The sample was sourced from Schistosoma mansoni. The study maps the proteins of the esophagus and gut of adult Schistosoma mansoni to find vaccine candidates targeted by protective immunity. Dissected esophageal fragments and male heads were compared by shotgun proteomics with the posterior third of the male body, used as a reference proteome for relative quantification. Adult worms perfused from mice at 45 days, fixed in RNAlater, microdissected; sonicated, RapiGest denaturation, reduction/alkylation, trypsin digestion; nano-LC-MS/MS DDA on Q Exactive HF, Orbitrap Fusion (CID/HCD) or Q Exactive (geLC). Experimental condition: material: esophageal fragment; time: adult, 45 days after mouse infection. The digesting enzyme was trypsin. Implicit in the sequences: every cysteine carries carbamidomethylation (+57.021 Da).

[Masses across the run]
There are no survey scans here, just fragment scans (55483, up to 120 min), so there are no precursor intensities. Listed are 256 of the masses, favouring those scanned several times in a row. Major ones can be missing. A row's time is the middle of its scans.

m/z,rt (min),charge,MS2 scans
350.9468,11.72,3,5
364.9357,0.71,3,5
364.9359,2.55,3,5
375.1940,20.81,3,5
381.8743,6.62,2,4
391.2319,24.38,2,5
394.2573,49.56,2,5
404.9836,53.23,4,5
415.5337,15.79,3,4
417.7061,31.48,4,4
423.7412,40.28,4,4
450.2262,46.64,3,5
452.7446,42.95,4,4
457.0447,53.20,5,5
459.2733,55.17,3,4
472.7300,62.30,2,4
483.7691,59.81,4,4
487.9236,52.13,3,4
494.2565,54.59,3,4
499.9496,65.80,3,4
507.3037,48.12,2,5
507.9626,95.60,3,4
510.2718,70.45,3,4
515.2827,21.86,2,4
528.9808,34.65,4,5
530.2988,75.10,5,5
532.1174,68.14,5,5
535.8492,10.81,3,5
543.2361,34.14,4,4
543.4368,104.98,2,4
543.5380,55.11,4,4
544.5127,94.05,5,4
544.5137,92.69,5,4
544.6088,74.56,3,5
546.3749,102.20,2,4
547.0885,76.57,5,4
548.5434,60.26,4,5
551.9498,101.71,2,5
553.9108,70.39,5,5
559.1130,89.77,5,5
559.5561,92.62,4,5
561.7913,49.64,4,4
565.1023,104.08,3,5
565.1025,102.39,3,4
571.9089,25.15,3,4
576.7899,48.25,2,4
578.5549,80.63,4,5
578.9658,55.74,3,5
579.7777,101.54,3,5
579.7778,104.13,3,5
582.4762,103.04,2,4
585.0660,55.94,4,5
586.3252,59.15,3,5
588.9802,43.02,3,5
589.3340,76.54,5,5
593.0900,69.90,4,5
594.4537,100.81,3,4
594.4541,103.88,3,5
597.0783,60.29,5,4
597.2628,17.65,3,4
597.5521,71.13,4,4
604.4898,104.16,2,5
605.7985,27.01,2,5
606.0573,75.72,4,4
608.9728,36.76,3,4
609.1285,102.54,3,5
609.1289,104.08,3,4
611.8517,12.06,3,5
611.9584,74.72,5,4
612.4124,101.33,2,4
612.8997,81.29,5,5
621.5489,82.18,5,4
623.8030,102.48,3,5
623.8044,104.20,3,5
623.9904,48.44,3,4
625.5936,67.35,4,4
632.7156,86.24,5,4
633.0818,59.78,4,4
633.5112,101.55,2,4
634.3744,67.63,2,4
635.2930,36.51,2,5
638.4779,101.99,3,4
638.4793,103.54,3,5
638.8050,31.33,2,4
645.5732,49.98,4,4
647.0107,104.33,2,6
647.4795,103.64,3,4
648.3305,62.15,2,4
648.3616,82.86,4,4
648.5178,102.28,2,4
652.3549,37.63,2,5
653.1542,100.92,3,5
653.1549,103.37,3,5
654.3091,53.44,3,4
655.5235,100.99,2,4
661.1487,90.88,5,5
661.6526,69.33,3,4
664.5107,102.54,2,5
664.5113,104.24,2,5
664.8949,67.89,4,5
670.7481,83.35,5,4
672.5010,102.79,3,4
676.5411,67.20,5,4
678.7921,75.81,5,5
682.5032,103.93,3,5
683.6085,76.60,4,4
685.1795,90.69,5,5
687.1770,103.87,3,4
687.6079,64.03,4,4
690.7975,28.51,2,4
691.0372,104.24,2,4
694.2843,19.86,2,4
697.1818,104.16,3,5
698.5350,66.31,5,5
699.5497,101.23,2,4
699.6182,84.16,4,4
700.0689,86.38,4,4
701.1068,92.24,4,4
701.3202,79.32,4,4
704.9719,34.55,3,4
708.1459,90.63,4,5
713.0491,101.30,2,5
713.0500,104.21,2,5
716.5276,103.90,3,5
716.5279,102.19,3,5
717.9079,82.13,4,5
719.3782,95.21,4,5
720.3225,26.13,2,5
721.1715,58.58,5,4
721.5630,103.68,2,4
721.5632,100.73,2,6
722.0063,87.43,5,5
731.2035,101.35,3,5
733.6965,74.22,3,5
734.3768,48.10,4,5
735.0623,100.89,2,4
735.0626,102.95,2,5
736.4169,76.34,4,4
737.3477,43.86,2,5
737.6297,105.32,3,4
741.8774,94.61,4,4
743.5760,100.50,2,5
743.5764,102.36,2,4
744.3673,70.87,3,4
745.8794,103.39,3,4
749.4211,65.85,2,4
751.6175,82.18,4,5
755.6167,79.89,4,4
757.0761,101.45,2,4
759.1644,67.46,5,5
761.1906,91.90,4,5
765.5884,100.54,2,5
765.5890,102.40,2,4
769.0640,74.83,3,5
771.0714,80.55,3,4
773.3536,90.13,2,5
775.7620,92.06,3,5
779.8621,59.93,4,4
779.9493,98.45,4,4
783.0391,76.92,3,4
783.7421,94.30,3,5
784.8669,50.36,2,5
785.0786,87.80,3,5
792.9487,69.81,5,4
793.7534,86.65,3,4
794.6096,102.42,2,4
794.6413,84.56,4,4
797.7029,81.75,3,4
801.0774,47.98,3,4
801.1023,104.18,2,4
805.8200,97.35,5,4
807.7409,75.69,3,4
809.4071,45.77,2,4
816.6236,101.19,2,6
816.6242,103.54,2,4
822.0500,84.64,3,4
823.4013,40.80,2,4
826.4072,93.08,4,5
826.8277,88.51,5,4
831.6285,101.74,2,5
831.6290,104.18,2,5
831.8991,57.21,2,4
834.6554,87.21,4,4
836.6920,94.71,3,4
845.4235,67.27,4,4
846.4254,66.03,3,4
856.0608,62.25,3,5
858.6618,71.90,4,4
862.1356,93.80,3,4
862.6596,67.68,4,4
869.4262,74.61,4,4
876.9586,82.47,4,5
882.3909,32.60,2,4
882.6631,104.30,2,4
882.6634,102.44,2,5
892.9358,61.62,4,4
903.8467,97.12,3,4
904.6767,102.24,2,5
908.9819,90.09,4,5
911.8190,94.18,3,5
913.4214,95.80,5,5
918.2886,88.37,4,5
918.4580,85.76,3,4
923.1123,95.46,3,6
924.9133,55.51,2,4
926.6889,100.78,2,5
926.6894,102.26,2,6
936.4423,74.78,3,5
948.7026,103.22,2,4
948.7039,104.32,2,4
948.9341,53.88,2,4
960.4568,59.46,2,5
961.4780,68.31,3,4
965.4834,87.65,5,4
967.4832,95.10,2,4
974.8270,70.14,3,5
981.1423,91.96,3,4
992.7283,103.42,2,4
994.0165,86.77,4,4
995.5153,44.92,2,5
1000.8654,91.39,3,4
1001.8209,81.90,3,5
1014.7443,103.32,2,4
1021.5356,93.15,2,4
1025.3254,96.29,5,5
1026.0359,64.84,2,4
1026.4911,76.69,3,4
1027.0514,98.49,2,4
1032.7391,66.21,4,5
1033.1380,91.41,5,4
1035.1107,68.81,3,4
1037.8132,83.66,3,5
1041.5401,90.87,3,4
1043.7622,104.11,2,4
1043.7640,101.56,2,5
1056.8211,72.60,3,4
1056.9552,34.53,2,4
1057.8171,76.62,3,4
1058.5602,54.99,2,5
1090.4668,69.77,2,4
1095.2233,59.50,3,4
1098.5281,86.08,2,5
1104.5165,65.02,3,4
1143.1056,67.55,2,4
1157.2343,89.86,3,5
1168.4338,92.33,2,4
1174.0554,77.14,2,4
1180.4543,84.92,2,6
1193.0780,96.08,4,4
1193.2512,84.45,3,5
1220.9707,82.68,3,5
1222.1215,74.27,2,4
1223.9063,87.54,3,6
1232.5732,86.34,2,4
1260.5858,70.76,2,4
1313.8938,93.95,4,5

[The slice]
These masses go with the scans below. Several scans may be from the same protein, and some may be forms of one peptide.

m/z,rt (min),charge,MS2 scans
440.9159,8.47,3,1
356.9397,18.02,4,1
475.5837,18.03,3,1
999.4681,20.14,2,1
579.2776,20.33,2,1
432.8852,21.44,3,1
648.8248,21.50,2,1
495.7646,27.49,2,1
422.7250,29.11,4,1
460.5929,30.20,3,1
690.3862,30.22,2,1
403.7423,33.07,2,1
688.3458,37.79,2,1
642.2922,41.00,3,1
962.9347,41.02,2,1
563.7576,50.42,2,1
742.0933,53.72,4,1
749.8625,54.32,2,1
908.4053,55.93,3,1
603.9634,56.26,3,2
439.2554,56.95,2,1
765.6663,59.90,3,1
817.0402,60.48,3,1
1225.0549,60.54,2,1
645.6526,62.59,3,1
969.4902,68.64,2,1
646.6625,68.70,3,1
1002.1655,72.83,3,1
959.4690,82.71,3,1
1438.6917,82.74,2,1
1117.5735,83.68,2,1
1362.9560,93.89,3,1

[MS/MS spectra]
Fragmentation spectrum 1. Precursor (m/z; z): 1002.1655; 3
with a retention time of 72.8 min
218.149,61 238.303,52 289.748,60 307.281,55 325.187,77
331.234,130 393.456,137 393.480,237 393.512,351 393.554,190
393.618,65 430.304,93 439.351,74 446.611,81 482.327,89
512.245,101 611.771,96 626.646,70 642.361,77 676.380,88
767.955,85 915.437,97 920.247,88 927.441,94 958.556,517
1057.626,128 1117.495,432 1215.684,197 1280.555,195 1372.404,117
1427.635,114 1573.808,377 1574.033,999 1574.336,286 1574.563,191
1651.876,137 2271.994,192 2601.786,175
Annotation: 218.15 y2 +AK | 331.23 y3 +I | 430.30 y4 +V | 958.56 y9 | 1057.63 y10 +V | 1215.68 y12 +GT | 915.44 b8 | 1117.50 b10 +SD | 1280.56 b11 +Y | 1427.64 b12 +F | 325.19 b3-H2O
Top hit: KDVTNEDLSDYFSQFGTVTDAQIVIAK
Estimated confidence: probable
Source protein: Putative heterogeneous nuclear ribonucleoprotein (A0A3Q0KF16)

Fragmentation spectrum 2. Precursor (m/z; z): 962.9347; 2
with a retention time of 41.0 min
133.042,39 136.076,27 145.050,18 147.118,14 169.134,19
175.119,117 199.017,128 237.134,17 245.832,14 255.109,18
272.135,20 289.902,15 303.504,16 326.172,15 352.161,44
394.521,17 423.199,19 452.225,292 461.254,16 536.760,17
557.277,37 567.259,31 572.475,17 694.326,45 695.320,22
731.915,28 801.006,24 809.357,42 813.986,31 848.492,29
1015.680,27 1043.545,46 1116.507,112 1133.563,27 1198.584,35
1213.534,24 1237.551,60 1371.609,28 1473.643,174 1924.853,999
Annotation: 175.12 y1 +R | 452.23 y3 +YN | 1116.51 y8 | 352.16 b3 +DVH | 423.20 b4 +A | 694.33 b6 +DR | 809.36 b7 +D | 1198.58 b10 +YLL | 1473.64 b12 +CD | 272.14 y2-NH3 | 1213.53 y9-H2O | 1924.85 prec | 133.04 imm. C(cam) | 136.08 imm. Y
Top hit: DVHADRDYLLCDYNR
Estimated confidence: secure
Source protein: F-actin-capping protein subunit beta (A0A5K4F8V1)

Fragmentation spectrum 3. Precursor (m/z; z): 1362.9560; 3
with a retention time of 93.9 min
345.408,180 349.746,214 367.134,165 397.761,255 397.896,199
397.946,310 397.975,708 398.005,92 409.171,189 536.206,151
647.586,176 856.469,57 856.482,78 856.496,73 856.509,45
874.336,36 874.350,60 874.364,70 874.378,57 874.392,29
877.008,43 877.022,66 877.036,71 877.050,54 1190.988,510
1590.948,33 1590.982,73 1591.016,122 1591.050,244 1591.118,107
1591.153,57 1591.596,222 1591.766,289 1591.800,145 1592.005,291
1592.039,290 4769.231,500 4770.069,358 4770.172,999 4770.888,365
Annotation: none
Top hit: unassigned

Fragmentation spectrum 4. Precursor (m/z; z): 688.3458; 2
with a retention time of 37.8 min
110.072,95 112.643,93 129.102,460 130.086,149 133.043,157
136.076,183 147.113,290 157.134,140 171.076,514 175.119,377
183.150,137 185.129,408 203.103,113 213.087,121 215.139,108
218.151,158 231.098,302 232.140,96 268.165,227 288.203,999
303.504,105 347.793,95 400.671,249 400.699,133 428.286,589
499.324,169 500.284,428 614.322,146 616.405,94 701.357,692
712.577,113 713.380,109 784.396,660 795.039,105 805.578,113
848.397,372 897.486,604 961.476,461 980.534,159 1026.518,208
Annotation: 175.12 y1 +R | 288.20 y2 +L | 500.28 y4 +PD | 614.32 y5 +N | 701.36 y6 +S | 848.40 y7 +M(ox) | 961.48 y8 +L | 185.13 b2 +IA | 784.40 y7-CH4SO | 1026.52 y9-CH4SO | 268.17 b3-H2O | 157.13 a2
Top hit: IATELM(ox)SNPDLR
Estimated confidence: secure
Source protein: Aspartate aminotransferase (A0A3Q0KGY5)

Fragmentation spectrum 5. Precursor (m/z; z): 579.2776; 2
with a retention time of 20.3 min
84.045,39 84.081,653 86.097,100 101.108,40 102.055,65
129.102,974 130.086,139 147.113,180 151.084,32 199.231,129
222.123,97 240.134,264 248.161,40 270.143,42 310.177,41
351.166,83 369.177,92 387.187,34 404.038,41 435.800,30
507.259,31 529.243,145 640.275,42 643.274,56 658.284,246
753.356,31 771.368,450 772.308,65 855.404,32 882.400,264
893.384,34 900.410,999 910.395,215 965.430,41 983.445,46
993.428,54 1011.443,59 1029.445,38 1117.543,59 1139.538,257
Annotation: 147.11 y1 +K | 1029.45 y8 | 882.40 b7 | 1011.44 b8 +E | 129.10 y1-H2O | 130.09 y1-NH3 | 993.43 b8-H2O | 101.11 a1 | 983.45 a8 | 84.05 imm. E-H2O | 84.08 imm. K-NH3 | 86.10 imm. L/I | 102.06 imm. E
Top hit: KYSLDQM(ox)EK
Estimated confidence: outside chance
Not ruled out: M(ox)TGSNSSKTTK, outside chance
The evidence is split between these peptides.
Source protein: Chorein_N domain-containing protein (A0A5K4EVV0), if the peptide is right

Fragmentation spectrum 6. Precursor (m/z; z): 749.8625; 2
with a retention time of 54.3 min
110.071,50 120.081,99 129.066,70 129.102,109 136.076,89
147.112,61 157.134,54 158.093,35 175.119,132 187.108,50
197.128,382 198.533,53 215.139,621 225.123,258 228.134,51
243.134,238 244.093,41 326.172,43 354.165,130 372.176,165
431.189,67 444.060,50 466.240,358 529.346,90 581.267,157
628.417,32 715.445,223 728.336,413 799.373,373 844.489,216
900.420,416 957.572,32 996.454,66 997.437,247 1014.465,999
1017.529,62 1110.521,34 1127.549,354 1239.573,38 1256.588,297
Annotation: 175.12 y1 +R | 466.24 y3 +QY | 581.27 y4 +D | 728.34 y5 +F | 799.37 y6 +A | 900.42 y7 +T | 1014.47 y8 +N | 1127.55 y9 +I | 1256.59 y10 +E | 243.13 b2 +EI | 372.18 b3 +E | 158.09 y1-NH3 | 996.45 y8-H2O | 997.44 y8-NH3 | 1110.52 y9-NH3 | 1239.57 y10-NH3 | 225.12 b2-H2O | 354.17 b3-H2O | 215.14 a2 | 228.13 internal IN | 244.09 internal DQ | 120.08 imm. F | 136.08 imm. Y
Top hit: EIEINTAFDQYR
Estimated confidence: secure
Source protein: F-actin-capping protein subunit beta (A0A5K4F8V1)
Probable co-eluting peptide: VDPTCKTEDENLESVLLQR (3+), giving 529.35 y4 | 628.42 y5 | 715.45 y6 | 844.49 y7 | 957.57 y8

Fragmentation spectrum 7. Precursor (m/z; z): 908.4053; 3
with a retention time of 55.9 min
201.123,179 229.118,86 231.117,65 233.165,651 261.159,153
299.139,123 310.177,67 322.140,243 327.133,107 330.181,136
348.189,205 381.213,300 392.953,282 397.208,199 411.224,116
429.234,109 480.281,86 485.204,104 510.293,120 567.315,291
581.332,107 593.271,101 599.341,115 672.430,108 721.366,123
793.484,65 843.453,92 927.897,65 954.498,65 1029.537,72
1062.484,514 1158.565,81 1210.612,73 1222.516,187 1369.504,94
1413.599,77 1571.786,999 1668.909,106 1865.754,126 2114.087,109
Annotation: 593.27 y5 | 721.37 y6 +K | 1062.48 y9 +PED | 1222.52 y10 +C | 1865.75 y16 | 261.16 b2 +FL | 348.19 b3 +S | 231.12 y4-H2O^2 | 330.18 b3-H2O | 233.17 a2 | 322.14 internal SAY | 485.20 internal SAYY
Top hit: FLSAYYIGDLDQDCPEDKNMNSK
Estimated confidence: probable
Source protein: Fatty acid desaturase, putative (A0A3Q0KLZ3)

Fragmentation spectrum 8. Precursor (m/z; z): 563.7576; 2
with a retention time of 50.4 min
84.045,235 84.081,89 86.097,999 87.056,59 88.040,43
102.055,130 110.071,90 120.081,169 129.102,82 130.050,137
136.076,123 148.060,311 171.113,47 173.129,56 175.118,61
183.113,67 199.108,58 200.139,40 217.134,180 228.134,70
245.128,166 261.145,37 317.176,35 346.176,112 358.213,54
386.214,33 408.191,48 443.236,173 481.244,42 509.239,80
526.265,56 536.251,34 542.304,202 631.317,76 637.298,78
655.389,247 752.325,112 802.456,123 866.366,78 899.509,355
Annotation: 148.06 y1 +E | 261.15 y2 +I | 199.11 b2 +TP | 346.18 b3 +F | 509.24 b4 +Y | 637.30 b5 +Q | 752.33 b6 +D | 866.37 b7 +N | 130.05 y1-H2O | 171.11 a2 | 481.24 a4 | 200.14 internal NI-CO | 217.13 internal PF-CO | 228.13 internal NI | 245.13 internal PF | 408.19 internal PFY | 536.25 internal PFYQ | 84.05 imm. E-H2O | 86.10 imm. L/I | 87.06 imm. N | 88.04 imm. D | 102.06 imm. E | 120.08 imm. F | 136.08 imm. Y
Top hit: TPFYQDNIE
Estimated confidence: secure
Source protein: Uncharacterized protein (G4LUL7)

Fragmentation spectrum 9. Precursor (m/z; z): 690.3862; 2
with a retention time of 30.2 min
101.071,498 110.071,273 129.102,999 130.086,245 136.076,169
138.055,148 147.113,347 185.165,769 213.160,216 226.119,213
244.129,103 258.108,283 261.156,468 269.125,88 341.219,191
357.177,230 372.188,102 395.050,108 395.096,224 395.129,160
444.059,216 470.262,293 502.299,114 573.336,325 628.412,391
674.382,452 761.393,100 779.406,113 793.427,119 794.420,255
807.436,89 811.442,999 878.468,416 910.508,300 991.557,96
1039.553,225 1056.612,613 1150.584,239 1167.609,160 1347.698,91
Annotation: 147.11 y1 +K | 261.16 y2 +N | 502.30 y4 +LQ | 573.34 y5 +A | 674.38 y6 +T | 811.44 y7 +H | 910.51 y8 +V | 1039.55 y9 +E | 1167.61 y10 +Q | 213.16 b2 +LV | 341.22 b3 +Q | 470.26 b4 +E | 807.44 b7 +VHT | 878.47 b8 +A | 991.56 b9 +L | 129.10 y1-H2O | 130.09 y1-NH3 | 244.13 y2-NH3 | 372.19 y3-NH3 | 793.43 y7-H2O | 794.42 y7-NH3 | 1150.58 y10-NH3 | 185.17 a2 | 258.11 internal QE | 357.18 internal VQE | 101.07 imm. Q | 110.07 imm. H
Top hit: LVQEVHTALQNK
Estimated confidence: secure
Source protein: F-actin-capping protein subunit beta (A0A5K4F8V1)

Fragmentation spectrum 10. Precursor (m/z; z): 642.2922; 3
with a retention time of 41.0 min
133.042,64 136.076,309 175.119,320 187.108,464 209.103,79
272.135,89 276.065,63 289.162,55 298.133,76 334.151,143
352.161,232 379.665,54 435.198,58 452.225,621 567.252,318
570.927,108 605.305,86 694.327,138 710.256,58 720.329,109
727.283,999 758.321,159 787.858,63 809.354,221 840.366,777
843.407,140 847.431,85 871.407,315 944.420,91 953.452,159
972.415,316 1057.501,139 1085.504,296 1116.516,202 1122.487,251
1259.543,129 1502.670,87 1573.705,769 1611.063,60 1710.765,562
The same neutral mass as scan 2, in a different charge state and at about the same time. Recurring here: that scan's b3, b6, b7, y1, y3 and y8.
Annotation: 175.12 y1 +R | 289.16 y2 +N | 452.23 y3 +Y | 567.25 y4 +D | 727.28 y5 +C | 840.37 y6 +L | 953.45 y7 +L | 1116.52 y8 +Y | 1502.67 y11 +DRD | 1573.71 y12 +A | 1710.77 y13 +H | 570.93 y13^3 | 352.16 b3 +DVH | 694.33 b6 +ADR | 809.35 b7 +D | 972.42 b8 +Y | 1085.50 b9 +L | 272.14 y2-NH3 | 435.20 y3-NH3 | 710.26 y5-NH3 | 334.15 b3-H2O | 187.11 a2 | 944.42 a8 | 1057.50 a9 | 209.10 internal HA | 276.07 internal CD | 133.04 imm. C(cam) | 136.08 imm. Y
Top hit: DVHADRDYLLCDYNR
Estimated confidence: secure
Source protein: F-actin-capping protein subunit beta (A0A5K4F8V1)

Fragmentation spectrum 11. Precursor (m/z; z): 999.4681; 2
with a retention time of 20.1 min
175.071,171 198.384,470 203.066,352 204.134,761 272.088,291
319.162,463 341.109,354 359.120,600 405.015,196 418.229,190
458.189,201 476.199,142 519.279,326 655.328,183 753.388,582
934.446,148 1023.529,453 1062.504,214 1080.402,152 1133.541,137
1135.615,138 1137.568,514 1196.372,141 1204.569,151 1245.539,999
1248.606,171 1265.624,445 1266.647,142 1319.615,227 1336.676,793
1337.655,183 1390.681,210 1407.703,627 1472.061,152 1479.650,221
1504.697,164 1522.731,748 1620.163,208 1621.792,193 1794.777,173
Annotation: 204.13 y2 +GK | 319.16 y3 +D | 418.23 y4 +V | 519.28 y5 +T | 753.39 y7 +PH | 1023.53 y9 +NR | 1137.57 y10 +N | 1265.62 y11 +Q | 1336.68 y12 +A | 1407.70 y13 +A | 1522.73 y14 +D | 1621.79 y15 +V | 203.07 b2 +DS | 476.20 b5 +SSV | 1245.54 b12 | 1479.65 b14 +PH | 1794.78 b17 +TVD | 1248.61 y11-NH3 | 1390.68 y13-NH3 | 1504.70 y14-H2O | 272.09 b3-H2O | 359.12 b4-H2O | 458.19 b5-H2O | 175.07 a2
Top hit: DSSSVDAAQNNRPHTVDGK
Estimated confidence: secure
Source protein: Putative heterogeneous nuclear ribonucleoprotein (A0A3Q0KF16)

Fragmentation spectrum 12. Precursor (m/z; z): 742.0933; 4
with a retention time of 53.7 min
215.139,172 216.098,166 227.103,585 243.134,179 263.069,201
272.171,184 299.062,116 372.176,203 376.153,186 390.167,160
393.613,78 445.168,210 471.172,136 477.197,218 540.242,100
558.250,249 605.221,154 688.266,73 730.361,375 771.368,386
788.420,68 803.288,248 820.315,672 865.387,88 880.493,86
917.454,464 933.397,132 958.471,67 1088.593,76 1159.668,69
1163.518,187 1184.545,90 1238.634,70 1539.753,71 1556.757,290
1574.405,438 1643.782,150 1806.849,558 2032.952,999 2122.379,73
Annotation: 272.17 y2 +PR | 788.42 y6 | 730.36 y11^2 | 1556.76 y12 +P | 1643.78 y13 +S | 1806.85 y14 +Y | 2032.95 y16 +PE | 216.10 b2 +TN | 445.17 b4 +ND | 558.25 b5 +L | 820.32 b7 +M(ox)D | 933.40 b8 +I | 540.24 b5-H2O | 688.27 b6-NH3 | 803.29 b7-NH3 | 227.10 internal PE | 263.07 internal M(ox)D | 376.15 internal DLM(ox) | 390.17 internal PEY | 477.20 internal PEYS
Top hit: TNNDLM(ox)DIPEYSPEYEHIWSSRPR
Estimated confidence: probable
Source protein: Uncharacterized protein (G4LUL7)

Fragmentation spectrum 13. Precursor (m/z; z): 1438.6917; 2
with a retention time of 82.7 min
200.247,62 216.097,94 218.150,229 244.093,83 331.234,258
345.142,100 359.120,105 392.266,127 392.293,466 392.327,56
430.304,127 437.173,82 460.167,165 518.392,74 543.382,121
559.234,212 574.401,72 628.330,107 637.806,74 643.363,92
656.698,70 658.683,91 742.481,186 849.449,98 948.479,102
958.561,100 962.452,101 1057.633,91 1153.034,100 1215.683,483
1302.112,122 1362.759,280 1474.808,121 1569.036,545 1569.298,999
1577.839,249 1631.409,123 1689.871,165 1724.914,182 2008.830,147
Compared with scan 1, this peptide measures about 128.11 Da lighter. Shared peaks include scan 1's y2, y3, y4, y9, y10 and y12.
Annotation: 218.15 y2 +AK | 331.23 y3 +I | 430.30 y4 +V | 543.38 y5 +I | 742.48 y7 +AQ | 958.56 y9 +TD | 1057.63 y10 +V | 1215.68 y12 +GT | 1362.76 y13 +F | 1577.84 y15 +SQ | 1724.91 y16 +F | 559.23 b5 | 345.14 internal TNE | 359.12 internal NED | 460.17 internal TNED
Top hit: DVTNEDLSDYFSQFGTVTDAQIVIAK
Estimated confidence: probable
Source protein: Putative heterogeneous nuclear ribonucleoprotein (A0A3Q0KF16)

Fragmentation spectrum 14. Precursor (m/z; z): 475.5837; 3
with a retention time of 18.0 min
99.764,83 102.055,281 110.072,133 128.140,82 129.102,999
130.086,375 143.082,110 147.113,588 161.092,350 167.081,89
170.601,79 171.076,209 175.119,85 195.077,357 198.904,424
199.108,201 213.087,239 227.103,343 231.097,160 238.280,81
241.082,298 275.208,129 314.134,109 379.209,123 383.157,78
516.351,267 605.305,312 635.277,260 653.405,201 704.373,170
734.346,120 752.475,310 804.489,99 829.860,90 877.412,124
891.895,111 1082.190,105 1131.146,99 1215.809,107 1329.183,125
Annotation: 147.11 y1 +K | 275.21 y2 +K | 516.35 y5 +AAV | 653.41 y6 +H | 752.48 y7 +V | 129.10 y1-H2O | 130.09 y1-NH3 | 241.08 b2-H2O | 102.06 a1 | 231.10 a2 | 314.13 internal SPE | 379.21 internal VHAA | 605.31 internal PEVHAA | 110.07 imm. H
Top hit: EETSPEVHAAVKK
Estimated confidence: probable
Source protein: Putative heterogeneous nuclear ribonucleoprotein (A0A3Q0KF16)

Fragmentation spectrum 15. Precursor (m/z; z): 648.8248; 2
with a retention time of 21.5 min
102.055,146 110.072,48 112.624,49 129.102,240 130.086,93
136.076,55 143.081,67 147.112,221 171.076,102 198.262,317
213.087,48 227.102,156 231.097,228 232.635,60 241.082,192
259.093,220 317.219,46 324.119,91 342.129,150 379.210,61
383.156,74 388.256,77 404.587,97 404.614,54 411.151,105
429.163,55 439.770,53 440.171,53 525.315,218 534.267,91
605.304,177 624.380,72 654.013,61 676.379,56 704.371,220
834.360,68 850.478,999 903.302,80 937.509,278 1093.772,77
Relative to scan 14, this peptide measures about 128.09 Da lighter. Recurring here: scan 14's y1. Shifted by that mass: scan 14's y5 to 388.26 (y4 here), y6 to 525.32 (y5 here), y7 to 624.38 (y6 here).
Annotation: 147.11 y1 +K | 317.22 y3 +AV | 388.26 y4 +A | 525.32 y5 +H | 624.38 y6 +V | 850.48 y8 +PE | 937.51 y9 +S | 259.09 b2 +EE | 129.10 y1-H2O | 130.09 y1-NH3 | 241.08 b2-H2O | 342.13 b3-H2O | 429.16 b4-H2O | 102.06 a1 | 231.10 a2 | 143.08 internal AA | 227.10 internal PE | 379.21 internal VHAA | 534.27 internal PEVHA | 605.30 internal PEVHAA | 110.07 imm. H
Top hit: EETSPEVHAAVK
Estimated confidence: secure
Source protein: Putative heterogeneous nuclear ribonucleoprotein (A0A3Q0KF16)

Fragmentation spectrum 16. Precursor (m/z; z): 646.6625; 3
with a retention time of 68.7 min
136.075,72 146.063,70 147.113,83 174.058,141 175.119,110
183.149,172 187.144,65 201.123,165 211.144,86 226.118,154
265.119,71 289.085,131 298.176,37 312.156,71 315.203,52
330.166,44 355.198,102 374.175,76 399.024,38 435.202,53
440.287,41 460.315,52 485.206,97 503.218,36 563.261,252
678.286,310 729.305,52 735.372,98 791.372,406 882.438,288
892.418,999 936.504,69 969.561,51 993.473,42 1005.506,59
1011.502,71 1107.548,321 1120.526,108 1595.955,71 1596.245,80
Annotation: 147.11 y1 +K | 460.32 y4 +LSI | 735.37 y6 +CD | 882.44 y7 +F | 1107.55 y9 +PQ | 993.47 y8-NH3 | 265.12 a2 | 136.08 imm. Y
Top hit: EYAPISGIPQFCDLSIK
Estimated confidence: probable
Source protein: Aspartate aminotransferase (A0A3Q0KGY5)

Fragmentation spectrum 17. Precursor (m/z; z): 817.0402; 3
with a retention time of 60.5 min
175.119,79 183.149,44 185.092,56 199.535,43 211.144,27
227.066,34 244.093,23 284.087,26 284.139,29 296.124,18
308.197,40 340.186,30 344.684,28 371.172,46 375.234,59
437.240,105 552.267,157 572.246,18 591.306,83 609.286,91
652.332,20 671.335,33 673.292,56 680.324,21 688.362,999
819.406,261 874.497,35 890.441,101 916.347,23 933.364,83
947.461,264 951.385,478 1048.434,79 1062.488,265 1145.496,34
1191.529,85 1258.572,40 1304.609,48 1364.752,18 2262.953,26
Annotation: 175.12 y1 +R | 375.23 y3 +SL | 591.31 y5 +SE | 688.36 y6 +P | 344.68 y6^2 | 819.41 y7 +M | 890.44 y8 +A | 947.46 y9 +G | 1062.49 y10 +D | 1191.53 y11 +E | 1304.61 y12 +L | 185.09 b2 +SP | 371.17 b3 +W | 572.25 b5 +SN | 673.29 b6 +T | 951.39 b8 +YD | 1048.43 b9 +P | 1145.50 b10 +P | 1258.57 b11 +L | 671.34 y6-NH3 | 933.36 b8-H2O | 183.15 internal PL-CO | 211.14 internal PL | 244.09 internal DGA | 284.14 internal PW | 308.20 internal PPL | 340.19 internal PLE | 437.24 internal PPLE | 552.27 internal PPLED | 609.29 internal PPLEDG
Top hit: SPWSNTYDPPLEDGAMPSESLR
Estimated confidence: secure
Source protein: F-actin-capping protein subunit beta (A0A5K4F8V1)

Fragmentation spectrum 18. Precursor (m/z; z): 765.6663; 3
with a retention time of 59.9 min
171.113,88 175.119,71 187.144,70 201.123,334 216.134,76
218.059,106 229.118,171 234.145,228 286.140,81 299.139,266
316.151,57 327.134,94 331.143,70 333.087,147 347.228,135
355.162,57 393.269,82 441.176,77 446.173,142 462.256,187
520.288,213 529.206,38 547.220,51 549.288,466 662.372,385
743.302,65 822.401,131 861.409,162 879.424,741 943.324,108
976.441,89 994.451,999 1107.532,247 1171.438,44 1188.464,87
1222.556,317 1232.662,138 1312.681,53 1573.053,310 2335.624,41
Annotation: 234.15 y2 +SK | 347.23 y3 +L | 462.26 y4 +D | 549.29 y5 +S | 662.37 y6 +L | 822.40 y7 +C | 879.42 y8 +G | 994.45 y9 +D | 1107.53 y10 +I | 1222.56 y11 +D | 327.13 b2 +YY | 441.18 b3 +N | 743.30 b6 +SNT | 1188.46 b10 | 216.13 y2-H2O | 861.41 y8-H2O | 976.44 y9-H2O | 943.32 b8-NH3 | 1171.44 b10-NH3 | 299.14 a2 | 171.11 internal GL | 201.12 internal LS | 218.06 internal CG | 229.12 internal LD | 286.14 internal GLD | 316.15 internal LSD | 331.14 internal CGL | 333.09 internal DGC | 446.17 internal CGLD
Top hit: YYNSNTCGLDIDGCLSDLSK
Estimated confidence: secure
Source protein: Aspartate aminotransferase (A0A3Q0KGY5)

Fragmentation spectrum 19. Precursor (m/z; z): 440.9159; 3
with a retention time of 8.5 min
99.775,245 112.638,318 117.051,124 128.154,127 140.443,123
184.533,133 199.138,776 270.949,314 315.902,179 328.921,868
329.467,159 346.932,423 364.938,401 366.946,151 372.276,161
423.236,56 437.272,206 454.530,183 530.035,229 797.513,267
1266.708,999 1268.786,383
Annotation: none
Top hit: TMKKQNTLQTK
Estimated confidence: uncertain
Source protein: Mini-chromosome maintenance complex-binding protein (A0A3Q0KNW5), if the peptide is right

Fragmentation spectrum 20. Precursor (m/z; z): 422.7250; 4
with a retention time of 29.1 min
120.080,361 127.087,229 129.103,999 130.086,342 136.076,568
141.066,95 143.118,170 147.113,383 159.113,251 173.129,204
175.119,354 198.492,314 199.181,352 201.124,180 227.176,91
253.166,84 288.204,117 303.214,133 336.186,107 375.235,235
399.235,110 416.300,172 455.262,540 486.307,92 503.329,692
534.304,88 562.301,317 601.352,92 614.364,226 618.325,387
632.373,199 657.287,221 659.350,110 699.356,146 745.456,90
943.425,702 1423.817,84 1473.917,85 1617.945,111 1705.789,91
Annotation: 147.11 y1 +K | 303.21 y2 +R | 416.30 y3 +I | 503.33 y4 +S | 632.37 y5 +E | 745.46 y6 +L | 399.24 b3 +IRE | 562.30 b4 +Y | 699.36 b5 +H | 943.43 b7 +ED | 129.10 y1-H2O | 130.09 y1-NH3 | 486.31 y4-NH3 | 614.36 y5-H2O | 253.17 b2-NH3 | 127.09 b2-NH3^2 | 534.30 a4 | 173.13 internal SI-CO | 201.12 internal SI | 136.08 imm. Y
Top hit: IREYHEDLESIRK
Estimated confidence: secure
Source protein: Fatty acid desaturase, putative (A0A3Q0KLZ3)

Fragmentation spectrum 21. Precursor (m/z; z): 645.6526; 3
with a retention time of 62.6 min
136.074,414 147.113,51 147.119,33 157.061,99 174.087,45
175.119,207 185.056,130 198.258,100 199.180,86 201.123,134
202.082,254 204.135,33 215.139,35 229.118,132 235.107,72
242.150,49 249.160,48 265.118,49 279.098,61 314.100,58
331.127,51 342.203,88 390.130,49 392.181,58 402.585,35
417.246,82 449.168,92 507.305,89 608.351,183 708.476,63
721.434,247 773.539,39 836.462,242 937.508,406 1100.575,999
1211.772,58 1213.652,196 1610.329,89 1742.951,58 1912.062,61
Annotation: 175.12 y1 +R | 507.31 y4 +GFK | 608.35 y5 +T | 721.43 y6 +I | 836.46 y7 +D | 937.51 y8 +T | 1100.58 y9 +Y | 1213.65 y10 +I | 202.08 b2 +SN | 331.13 b3 +E | 185.06 b2-NH3 | 314.10 b3-NH3 | 174.09 a2 | 201.12 internal DL-CO | 215.14 internal IT | 229.12 internal DL | 265.12 internal YT | 279.10 internal YD | 342.20 internal DLI | 392.18 internal YDL | 136.07 imm. Y
Top hit: SNEYDLIYTDITGFKR
Estimated confidence: secure
Source protein: alpha-1,6-mannosyl-glycoprotein 6-beta-N-acetylglucosaminyltransferase (A0A3Q0KJT2)

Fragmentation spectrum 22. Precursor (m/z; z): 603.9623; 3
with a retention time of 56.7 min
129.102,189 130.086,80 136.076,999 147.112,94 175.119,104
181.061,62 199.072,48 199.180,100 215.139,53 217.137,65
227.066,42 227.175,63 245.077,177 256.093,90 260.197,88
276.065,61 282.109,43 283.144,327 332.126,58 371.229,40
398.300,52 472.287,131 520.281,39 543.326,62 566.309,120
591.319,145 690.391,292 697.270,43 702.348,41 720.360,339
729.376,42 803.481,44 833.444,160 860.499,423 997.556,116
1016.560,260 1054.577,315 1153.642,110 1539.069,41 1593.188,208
Annotation: 175.12 y1 +R | 472.29 y4 +PIS | 543.33 y5 +A | 690.39 y6 +F | 803.48 y7 +I | 860.50 y8 +G | 997.56 y9 +H | 1054.58 y10 +G | 1153.64 y11 +V | 283.14 a2 | 276.07 internal DC | 136.08 imm. Y
Top hit: YFDCAVGHGIFAPISR
Estimated confidence: secure
Source protein: Transmembrane protein (A0AA82MZ70)
Probable co-eluting peptide: EDMIEAMELK (2+), giving 147.11 y1 | 245.08 b2 | 260.20 y2 | 520.28 y4 | 591.32 y5 | 720.36 y6 | 833.44 y7

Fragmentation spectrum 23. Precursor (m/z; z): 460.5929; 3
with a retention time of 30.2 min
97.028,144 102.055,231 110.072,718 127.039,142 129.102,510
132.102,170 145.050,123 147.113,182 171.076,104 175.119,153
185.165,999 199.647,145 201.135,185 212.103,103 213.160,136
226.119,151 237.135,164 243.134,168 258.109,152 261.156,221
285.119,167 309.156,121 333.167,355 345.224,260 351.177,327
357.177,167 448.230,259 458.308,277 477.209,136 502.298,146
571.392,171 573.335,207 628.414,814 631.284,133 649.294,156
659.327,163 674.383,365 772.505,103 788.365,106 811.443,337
Same neutral mass as scan 9, in a different charge state and at about the same time. Recurring here: that scan's b2, y1, y2, y4, y5, y6 and y7.
Annotation: 147.11 y1 +K | 261.16 y2 +N | 502.30 y4 +LQ | 573.34 y5 +A | 674.38 y6 +T | 811.44 y7 +H | 213.16 b2 +LV | 129.10 y1-H2O | 185.17 a2 | 357.18 internal VQE | 102.06 imm. E | 110.07 imm. H
Top hit: LVQEVHTALQNK
Estimated confidence: secure
Source protein: F-actin-capping protein subunit beta (A0A5K4F8V1)
Probable co-eluting peptide: HVNPPNEL (2+), giving 132.10 y1 | 237.14 b2 | 351.18 b3 | 448.23 b4 | 659.33 b6 | 788.37 b7

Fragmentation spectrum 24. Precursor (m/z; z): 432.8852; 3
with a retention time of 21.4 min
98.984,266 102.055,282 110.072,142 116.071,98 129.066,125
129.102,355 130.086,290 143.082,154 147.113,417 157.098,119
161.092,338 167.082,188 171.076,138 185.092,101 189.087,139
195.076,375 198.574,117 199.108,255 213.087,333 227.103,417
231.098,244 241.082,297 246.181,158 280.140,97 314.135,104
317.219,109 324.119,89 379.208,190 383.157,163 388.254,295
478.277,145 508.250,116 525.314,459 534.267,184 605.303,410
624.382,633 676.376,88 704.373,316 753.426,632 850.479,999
The same neutral mass as scan 15, in a different charge state and at about the same time. Recurring here: scan 15's y1, y3, y4, y5, y6 and y8.
Annotation: 147.11 y1 +K | 246.18 y2 +V | 317.22 y3 +A | 388.25 y4 +A | 525.31 y5 +H | 624.38 y6 +V | 753.43 y7 +E | 850.48 y8 +P | 129.10 y1-H2O | 130.09 y1-NH3 | 241.08 b2-H2O | 102.06 a1 | 231.10 a2 | 143.08 internal AA | 157.10 internal SP-CO | 161.09 internal TS-CO | 167.08 internal SP-H2O | 171.08 internal TS-H2O | 185.09 internal SP | 189.09 internal TS | 199.11 internal PE-CO | 227.10 internal PE | 280.14 internal HAA | 314.14 internal SPE | 379.21 internal VHAA | 534.27 internal PEVHA | 605.30 internal PEVHAA | 110.07 imm. H
Top hit: EETSPEVHAAVK
Estimated confidence: secure
Source protein: Putative heterogeneous nuclear ribonucleoprotein (A0A3Q0KF16)

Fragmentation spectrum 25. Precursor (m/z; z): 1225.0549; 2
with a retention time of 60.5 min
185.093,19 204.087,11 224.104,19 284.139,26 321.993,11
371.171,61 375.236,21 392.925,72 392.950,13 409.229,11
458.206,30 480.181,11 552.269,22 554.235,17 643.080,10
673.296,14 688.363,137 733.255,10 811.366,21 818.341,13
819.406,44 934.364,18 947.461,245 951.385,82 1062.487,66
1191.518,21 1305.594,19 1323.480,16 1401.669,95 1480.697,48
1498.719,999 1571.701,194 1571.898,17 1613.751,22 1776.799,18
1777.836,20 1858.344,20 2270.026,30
The same neutral mass as scan 17, in a different charge state and at about the same time. The peaks in common include that scan's b6, b8, y3, y6, y7, y9, y10 and y11.
Annotation: 375.24 y3 +SLR | 688.36 y6 +PSE | 819.41 y7 +M | 947.46 y9 +GA | 1062.49 y10 +D | 1191.52 y11 +E | 1401.67 y13 +PL | 1498.72 y14 +P | 1613.75 y15 +D | 1776.80 y16 +Y | 185.09 b2 +SP | 371.17 b3 +W | 458.21 b4 +S | 673.30 b6 +NT | 951.39 b8 +YD | 1480.70 y14-H2O | 554.24 b5-H2O | 818.34 b7-H2O | 934.36 b8-NH3 | 284.14 internal PW | 552.27 internal PPLED
Top hit: SPWSNTYDPPLEDGAMPSESLR
Estimated confidence: secure
Source protein: F-actin-capping protein subunit beta (A0A5K4F8V1)

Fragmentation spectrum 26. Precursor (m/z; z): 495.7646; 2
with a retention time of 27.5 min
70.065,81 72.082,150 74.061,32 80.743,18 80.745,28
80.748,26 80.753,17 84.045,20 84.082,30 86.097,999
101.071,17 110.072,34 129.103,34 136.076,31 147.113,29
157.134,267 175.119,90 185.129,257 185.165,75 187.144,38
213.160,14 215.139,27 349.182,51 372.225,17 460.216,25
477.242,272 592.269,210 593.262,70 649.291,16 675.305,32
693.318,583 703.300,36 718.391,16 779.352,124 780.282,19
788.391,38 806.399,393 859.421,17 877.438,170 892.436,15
Annotation: 175.12 y1 +R | 349.18 y3 +SS | 477.24 y4 +Q | 592.27 y5 +D | 693.32 y6 +T | 806.40 y7 +L | 877.44 y8 +A | 185.13 b2 +LA | 460.22 y4-NH3 | 675.31 y6-H2O | 788.39 y7-H2O | 859.42 y8-H2O | 157.13 a2 | 187.14 internal LT-CO | 215.14 internal LT | 74.06 imm. T | 84.05 imm. Q-NH3 | 86.10 imm. L/I | 101.07 imm. Q
Top hit: LALTDQSSR
Estimated confidence: secure
Source protein: Aspartate aminotransferase (A0A3Q0KGY5)

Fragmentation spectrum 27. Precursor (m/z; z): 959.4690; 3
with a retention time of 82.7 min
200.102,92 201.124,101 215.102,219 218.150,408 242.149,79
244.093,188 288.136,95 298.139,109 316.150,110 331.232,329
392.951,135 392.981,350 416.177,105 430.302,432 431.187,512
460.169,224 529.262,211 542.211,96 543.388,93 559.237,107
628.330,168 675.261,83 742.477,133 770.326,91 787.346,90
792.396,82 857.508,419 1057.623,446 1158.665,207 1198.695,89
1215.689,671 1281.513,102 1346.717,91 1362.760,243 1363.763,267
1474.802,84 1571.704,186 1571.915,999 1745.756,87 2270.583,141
The same neutral mass as scan 13, in a different charge state and at about the same time. Recurring here: scan 13's y2, y3, y4, y5, y7, y10, y12 and y13.
Annotation: 218.15 y2 +AK | 331.23 y3 +I | 430.30 y4 +V | 543.39 y5 +I | 742.48 y7 +AQ | 857.51 y8 +D | 1057.62 y10 +VT | 1158.67 y11 +T | 1215.69 y12 +G | 1362.76 y13 +F | 215.10 b2 +DV | 316.15 b3 +T | 559.24 b5 +NE | 787.35 b7 +DL | 201.12 y2-NH3 | 298.14 b3-H2O | 542.21 b5-NH3 | 770.33 b7-NH3 | 1281.51 b11-H2O | 200.10 internal AQ | 242.15 internal QI | 244.09 internal NE | 416.18 internal TDAQ | 460.17 internal TNED | 1363.76 y13 isotope
Top hit: DVTNEDLSDYFSQFGTVTDAQIVIAK
Estimated confidence: secure
Source protein: Putative heterogeneous nuclear ribonucleoprotein (A0A3Q0KF16)

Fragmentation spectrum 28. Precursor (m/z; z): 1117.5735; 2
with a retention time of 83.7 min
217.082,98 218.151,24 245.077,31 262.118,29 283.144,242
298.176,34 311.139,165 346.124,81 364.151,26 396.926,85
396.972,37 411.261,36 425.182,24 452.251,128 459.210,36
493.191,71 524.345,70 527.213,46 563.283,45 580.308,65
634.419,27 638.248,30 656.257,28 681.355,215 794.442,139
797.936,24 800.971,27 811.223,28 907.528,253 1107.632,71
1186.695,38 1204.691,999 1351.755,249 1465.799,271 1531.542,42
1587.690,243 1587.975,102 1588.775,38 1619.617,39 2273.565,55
Annotation: 218.15 y2 +AK | 452.25 y4 +SF | 580.31 y5 +Q | 681.36 y6 +T | 794.44 y7 +L | 907.53 y8 +L | 1107.63 y10 +TV | 1204.69 y11 +P | 1351.76 y12 +F | 1465.80 y13 +N | 311.14 b2 +YF | 527.21 b4 +TD | 656.26 b5 +E | 563.28 y5-NH3 | 1186.70 y11-H2O | 638.25 b5-H2O | 283.14 a2 | 217.08 internal TD | 245.08 internal DE | 262.12 internal NF | 298.18 internal PTV | 346.12 internal TDE | 364.15 internal FTD | 411.26 internal PTVL | 459.21 internal TDEL | 493.19 internal FTDE | 524.35 internal PTVLL
Top hit: YFTDELNFPTVLLTQSFAK
Estimated confidence: secure
Source protein: Aspartate aminotransferase (A0A3Q0KGY5)

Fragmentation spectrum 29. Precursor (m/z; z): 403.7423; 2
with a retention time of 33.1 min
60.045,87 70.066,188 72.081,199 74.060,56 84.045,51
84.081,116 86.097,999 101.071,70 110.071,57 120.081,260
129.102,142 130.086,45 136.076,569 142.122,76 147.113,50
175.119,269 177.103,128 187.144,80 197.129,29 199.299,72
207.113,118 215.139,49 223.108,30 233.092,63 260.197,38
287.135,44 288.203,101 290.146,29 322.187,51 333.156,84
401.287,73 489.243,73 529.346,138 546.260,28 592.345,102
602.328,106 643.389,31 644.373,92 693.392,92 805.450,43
Annotation: 147.11 y1 +K | 260.20 y2 +I | 592.35 y5 +GQF | 693.39 y6 +T | 215.14 b2 +LT | 129.10 y1-H2O | 130.09 y1-NH3 | 197.13 b2-H2O | 187.14 a2 | 287.14 internal TGQ | 333.16 internal GQF | 74.06 imm. T | 84.05 imm. Q-NH3 | 84.08 imm. K-NH3 | 86.10 imm. L/I | 101.07 imm. Q | 120.08 imm. F
Top hit: LTGQFIK
Estimated confidence: probable
Source protein: Rabconnectin-related (A0A3Q0KL53)

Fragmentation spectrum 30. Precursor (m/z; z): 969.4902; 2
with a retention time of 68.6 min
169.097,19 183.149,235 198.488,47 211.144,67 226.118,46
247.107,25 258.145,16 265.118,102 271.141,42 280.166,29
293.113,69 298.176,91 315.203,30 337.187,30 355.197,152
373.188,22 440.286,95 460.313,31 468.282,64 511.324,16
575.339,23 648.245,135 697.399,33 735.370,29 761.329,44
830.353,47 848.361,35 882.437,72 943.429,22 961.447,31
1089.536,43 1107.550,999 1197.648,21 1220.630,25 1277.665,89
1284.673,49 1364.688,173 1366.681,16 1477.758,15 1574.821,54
The same neutral mass as scan 16, in a different charge state and at about the same time. Shared peaks include scan 16's y4, y6, y7 and y9.
Annotation: 460.31 y4 | 575.34 y5 +D | 735.37 y6 +C | 882.44 y7 +F | 1107.55 y9 +PQ | 1220.63 y10 +I | 1277.67 y11 +G | 1364.69 y12 +S | 1477.76 y13 +I | 1574.82 y14 +P | 293.11 b2 +EY | 1089.54 y9-H2O | 265.12 a2 | 169.10 internal AP | 183.15 internal PI-CO | 211.14 internal PI | 226.12 internal PQ | 258.15 internal ISG | 280.17 internal PIS-H2O | 298.18 internal PIS | 355.20 internal PISG | 373.19 internal PQF | 468.28 internal PISGI | 648.25 internal PQFCD | 761.33 internal PQFCDL
Top hit: EYAPISGIPQFCDLSIK
Estimated confidence: secure
Source protein: Aspartate aminotransferase (A0A3Q0KGY5)

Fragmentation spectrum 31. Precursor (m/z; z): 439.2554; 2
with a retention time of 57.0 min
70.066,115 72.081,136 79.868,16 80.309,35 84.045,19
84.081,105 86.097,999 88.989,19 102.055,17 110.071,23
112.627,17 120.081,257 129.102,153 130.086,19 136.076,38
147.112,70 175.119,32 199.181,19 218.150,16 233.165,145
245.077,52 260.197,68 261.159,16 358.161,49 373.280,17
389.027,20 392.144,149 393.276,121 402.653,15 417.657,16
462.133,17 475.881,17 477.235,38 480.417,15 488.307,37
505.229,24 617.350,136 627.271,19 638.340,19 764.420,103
Annotation: 147.11 y1 +K | 260.20 y2 +L | 373.28 y3 +I | 488.31 y4 +D | 617.35 y5 +E | 764.42 y6 +F | 261.16 b2 +LF | 505.23 b4 +ED | 129.10 y1-H2O | 130.09 y1-NH3 | 233.17 a2 | 477.24 a4 | 245.08 internal ED | 358.16 internal EDI | 392.14 internal FED | 84.05 imm. E-H2O | 84.08 imm. K-NH3 | 86.10 imm. L/I | 102.06 imm. E | 120.08 imm. F
Top hit: LFEDILK
Estimated confidence: secure
Source protein: Exocyst complex component 2 (A0A3Q0KLY7)

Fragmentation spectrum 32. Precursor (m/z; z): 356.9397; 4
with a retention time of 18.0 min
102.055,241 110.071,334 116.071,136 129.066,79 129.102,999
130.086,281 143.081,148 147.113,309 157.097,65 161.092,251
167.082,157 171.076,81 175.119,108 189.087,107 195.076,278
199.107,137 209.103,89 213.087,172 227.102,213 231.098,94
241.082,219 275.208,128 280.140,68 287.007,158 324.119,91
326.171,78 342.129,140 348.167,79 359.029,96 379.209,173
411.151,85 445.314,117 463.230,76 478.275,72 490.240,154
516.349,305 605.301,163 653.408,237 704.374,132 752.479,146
Same neutral mass as scan 14, in a different charge state and at about the same time. Recurring here: that scan's y1, y2, y5, y6 and y7.
Annotation: 147.11 y1 +K | 275.21 y2 +K | 445.31 y4 +AV | 516.35 y5 +A | 653.41 y6 +H | 752.48 y7 +V | 129.10 y1-H2O | 130.09 y1-NH3 | 241.08 b2-H2O | 342.13 b3-H2O | 102.06 a1 | 231.10 a2 | 280.14 internal HAA | 326.17 internal PEV | 379.21 internal VHAA | 463.23 internal PEVH | 605.30 internal PEVHAA | 110.07 imm. H
Top hit: EETSPEVHAAVKK
Estimated confidence: secure
Source protein: Putative heterogeneous nuclear ribonucleoprotein (A0A3Q0KF16)

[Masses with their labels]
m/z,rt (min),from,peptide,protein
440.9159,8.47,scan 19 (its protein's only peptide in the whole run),TMKKQNTLQTK (uncertain),"Mini-chromosome maintenance complex-binding protein (A0A3Q0KNW5), if the peptide is right (rests on one peptide)"
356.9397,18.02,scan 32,EETSPEVHAAVKK,Putative heterogeneous nuclear ribonucleoprotein (A0A3Q0KF16)
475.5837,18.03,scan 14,EETSPEVHAAVKK,Putative heterogeneous nuclear ribonucleoprotein (A0A3Q0KF16)
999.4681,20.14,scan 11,DSSSVDAAQNNRPHTVDGK,Putative heterogeneous nuclear ribonucleoprotein (A0A3Q0KF16)
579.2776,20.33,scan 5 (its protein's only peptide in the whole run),KYSLDQM(ox)EK (only a guess),"Chorein_N domain-containing protein (A0A5K4EVV0), if the peptide is right (rests on one peptide)"
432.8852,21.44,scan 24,EETSPEVHAAVK,Putative heterogeneous nuclear ribonucleoprotein (A0A3Q0KF16)
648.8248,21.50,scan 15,EETSPEVHAAVK,Putative heterogeneous nuclear ribonucleoprotein (A0A3Q0KF16)
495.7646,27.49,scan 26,LALTDQSSR,Aspartate aminotransferase (A0A3Q0KGY5)
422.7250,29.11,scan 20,IREYHEDLESIRK,"Fatty acid desaturase, putative (A0A3Q0KLZ3)"
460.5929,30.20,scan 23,LVQEVHTALQNK,F-actin-capping protein subunit beta (A0A5K4F8V1)
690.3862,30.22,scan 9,LVQEVHTALQNK,F-actin-capping protein subunit beta (A0A5K4F8V1)
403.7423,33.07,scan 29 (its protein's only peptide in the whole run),LTGQFIK,Rabconnectin-related (A0A3Q0KL53) (rests on one peptide)
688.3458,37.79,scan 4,IATELM(ox)SNPDLR,Aspartate aminotransferase (A0A3Q0KGY5)
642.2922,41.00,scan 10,DVHADRDYLLCDYNR,F-actin-capping protein subunit beta (A0A5K4F8V1)
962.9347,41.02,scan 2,DVHADRDYLLCDYNR,F-actin-capping protein subunit beta (A0A5K4F8V1)
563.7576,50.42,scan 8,TPFYQDNIE,Uncharacterized protein (G4LUL7)
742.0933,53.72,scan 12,TNNDLM(ox)DIPEYSPEYEHIWSSRPR,Uncharacterized protein (G4LUL7)
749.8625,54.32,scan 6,EIEINTAFDQYR,F-actin-capping protein subunit beta (A0A5K4F8V1)
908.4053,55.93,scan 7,FLSAYYIGDLDQDCPEDKNMNSK,"Fatty acid desaturase, putative (A0A3Q0KLZ3)"
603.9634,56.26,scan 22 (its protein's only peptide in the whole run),YFDCAVGHGIFAPISR,Transmembrane protein (A0AA82MZ70) (rests on one peptide)
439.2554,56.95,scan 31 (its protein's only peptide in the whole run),LFEDILK,Exocyst complex component 2 (A0A3Q0KLY7) (rests on one peptide)
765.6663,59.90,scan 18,YYNSNTCGLDIDGCLSDLSK,Aspartate aminotransferase (A0A3Q0KGY5)
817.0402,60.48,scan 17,SPWSNTYDPPLEDGAMPSESLR,F-actin-capping protein subunit beta (A0A5K4F8V1)
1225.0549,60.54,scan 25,SPWSNTYDPPLEDGAMPSESLR,F-actin-capping protein subunit beta (A0A5K4F8V1)
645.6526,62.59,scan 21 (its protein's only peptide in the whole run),SNEYDLIYTDITGFKR,"alpha-1,6-mannosyl-glycoprotein 6-beta-N-acetylglucosaminyltransferase (A0A3Q0KJT2) (rests on one peptide)"
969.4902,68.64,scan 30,EYAPISGIPQFCDLSIK,Aspartate aminotransferase (A0A3Q0KGY5)
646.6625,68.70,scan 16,EYAPISGIPQFCDLSIK,Aspartate aminotransferase (A0A3Q0KGY5)
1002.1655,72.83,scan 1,KDVTNEDLSDYFSQFGTVTDAQIVIAK,Putative heterogeneous nuclear ribonucleoprotein (A0A3Q0KF16)
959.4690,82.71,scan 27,DVTNEDLSDYFSQFGTVTDAQIVIAK,Putative heterogeneous nuclear ribonucleoprotein (A0A3Q0KF16)
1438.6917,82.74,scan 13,DVTNEDLSDYFSQFGTVTDAQIVIAK,Putative heterogeneous nuclear ribonucleoprotein (A0A3Q0KF16)
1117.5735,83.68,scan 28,YFTDELNFPTVLLTQSFAK,Aspartate aminotransferase (A0A3Q0KGY5)
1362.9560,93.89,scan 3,unknown,-

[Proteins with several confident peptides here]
- Scans 1, 11, 13, 14, 15, 24, 27 and 32: 5 peptides of Putative heterogeneous nuclear ribonucleoprotein (A0A3Q0KF16). These scans cover residues 64-82, 93-105 and 113-139 of its 295 residues.
- Scans 2, 6, 9, 10, 17, 23 and 25: 4 peptides of F-actin-capping protein subunit beta (A0A5K4F8V1). These scans cover residues 86-100, 107-128, 131-142 and 296-307 of its 310 residues.
- Scans 4, 16, 18, 26, 28 and 30: 5 peptides of Aspartate aminotransferase (A0A3Q0KGY5). These scans cover residues 81-106, 166-185, 248-266 and 313-324 of its 417 residues.
- Scans 7 and 20: 2 peptides of Fatty acid desaturase, putative (A0A3Q0KLZ3). These scans cover residues 70-105 of its 444 residues.
- Scans 8 and 12: 2 peptides of Uncharacterized protein (G4LUL7). These scans cover residues 31-54 and 67-75 of its 90 residues.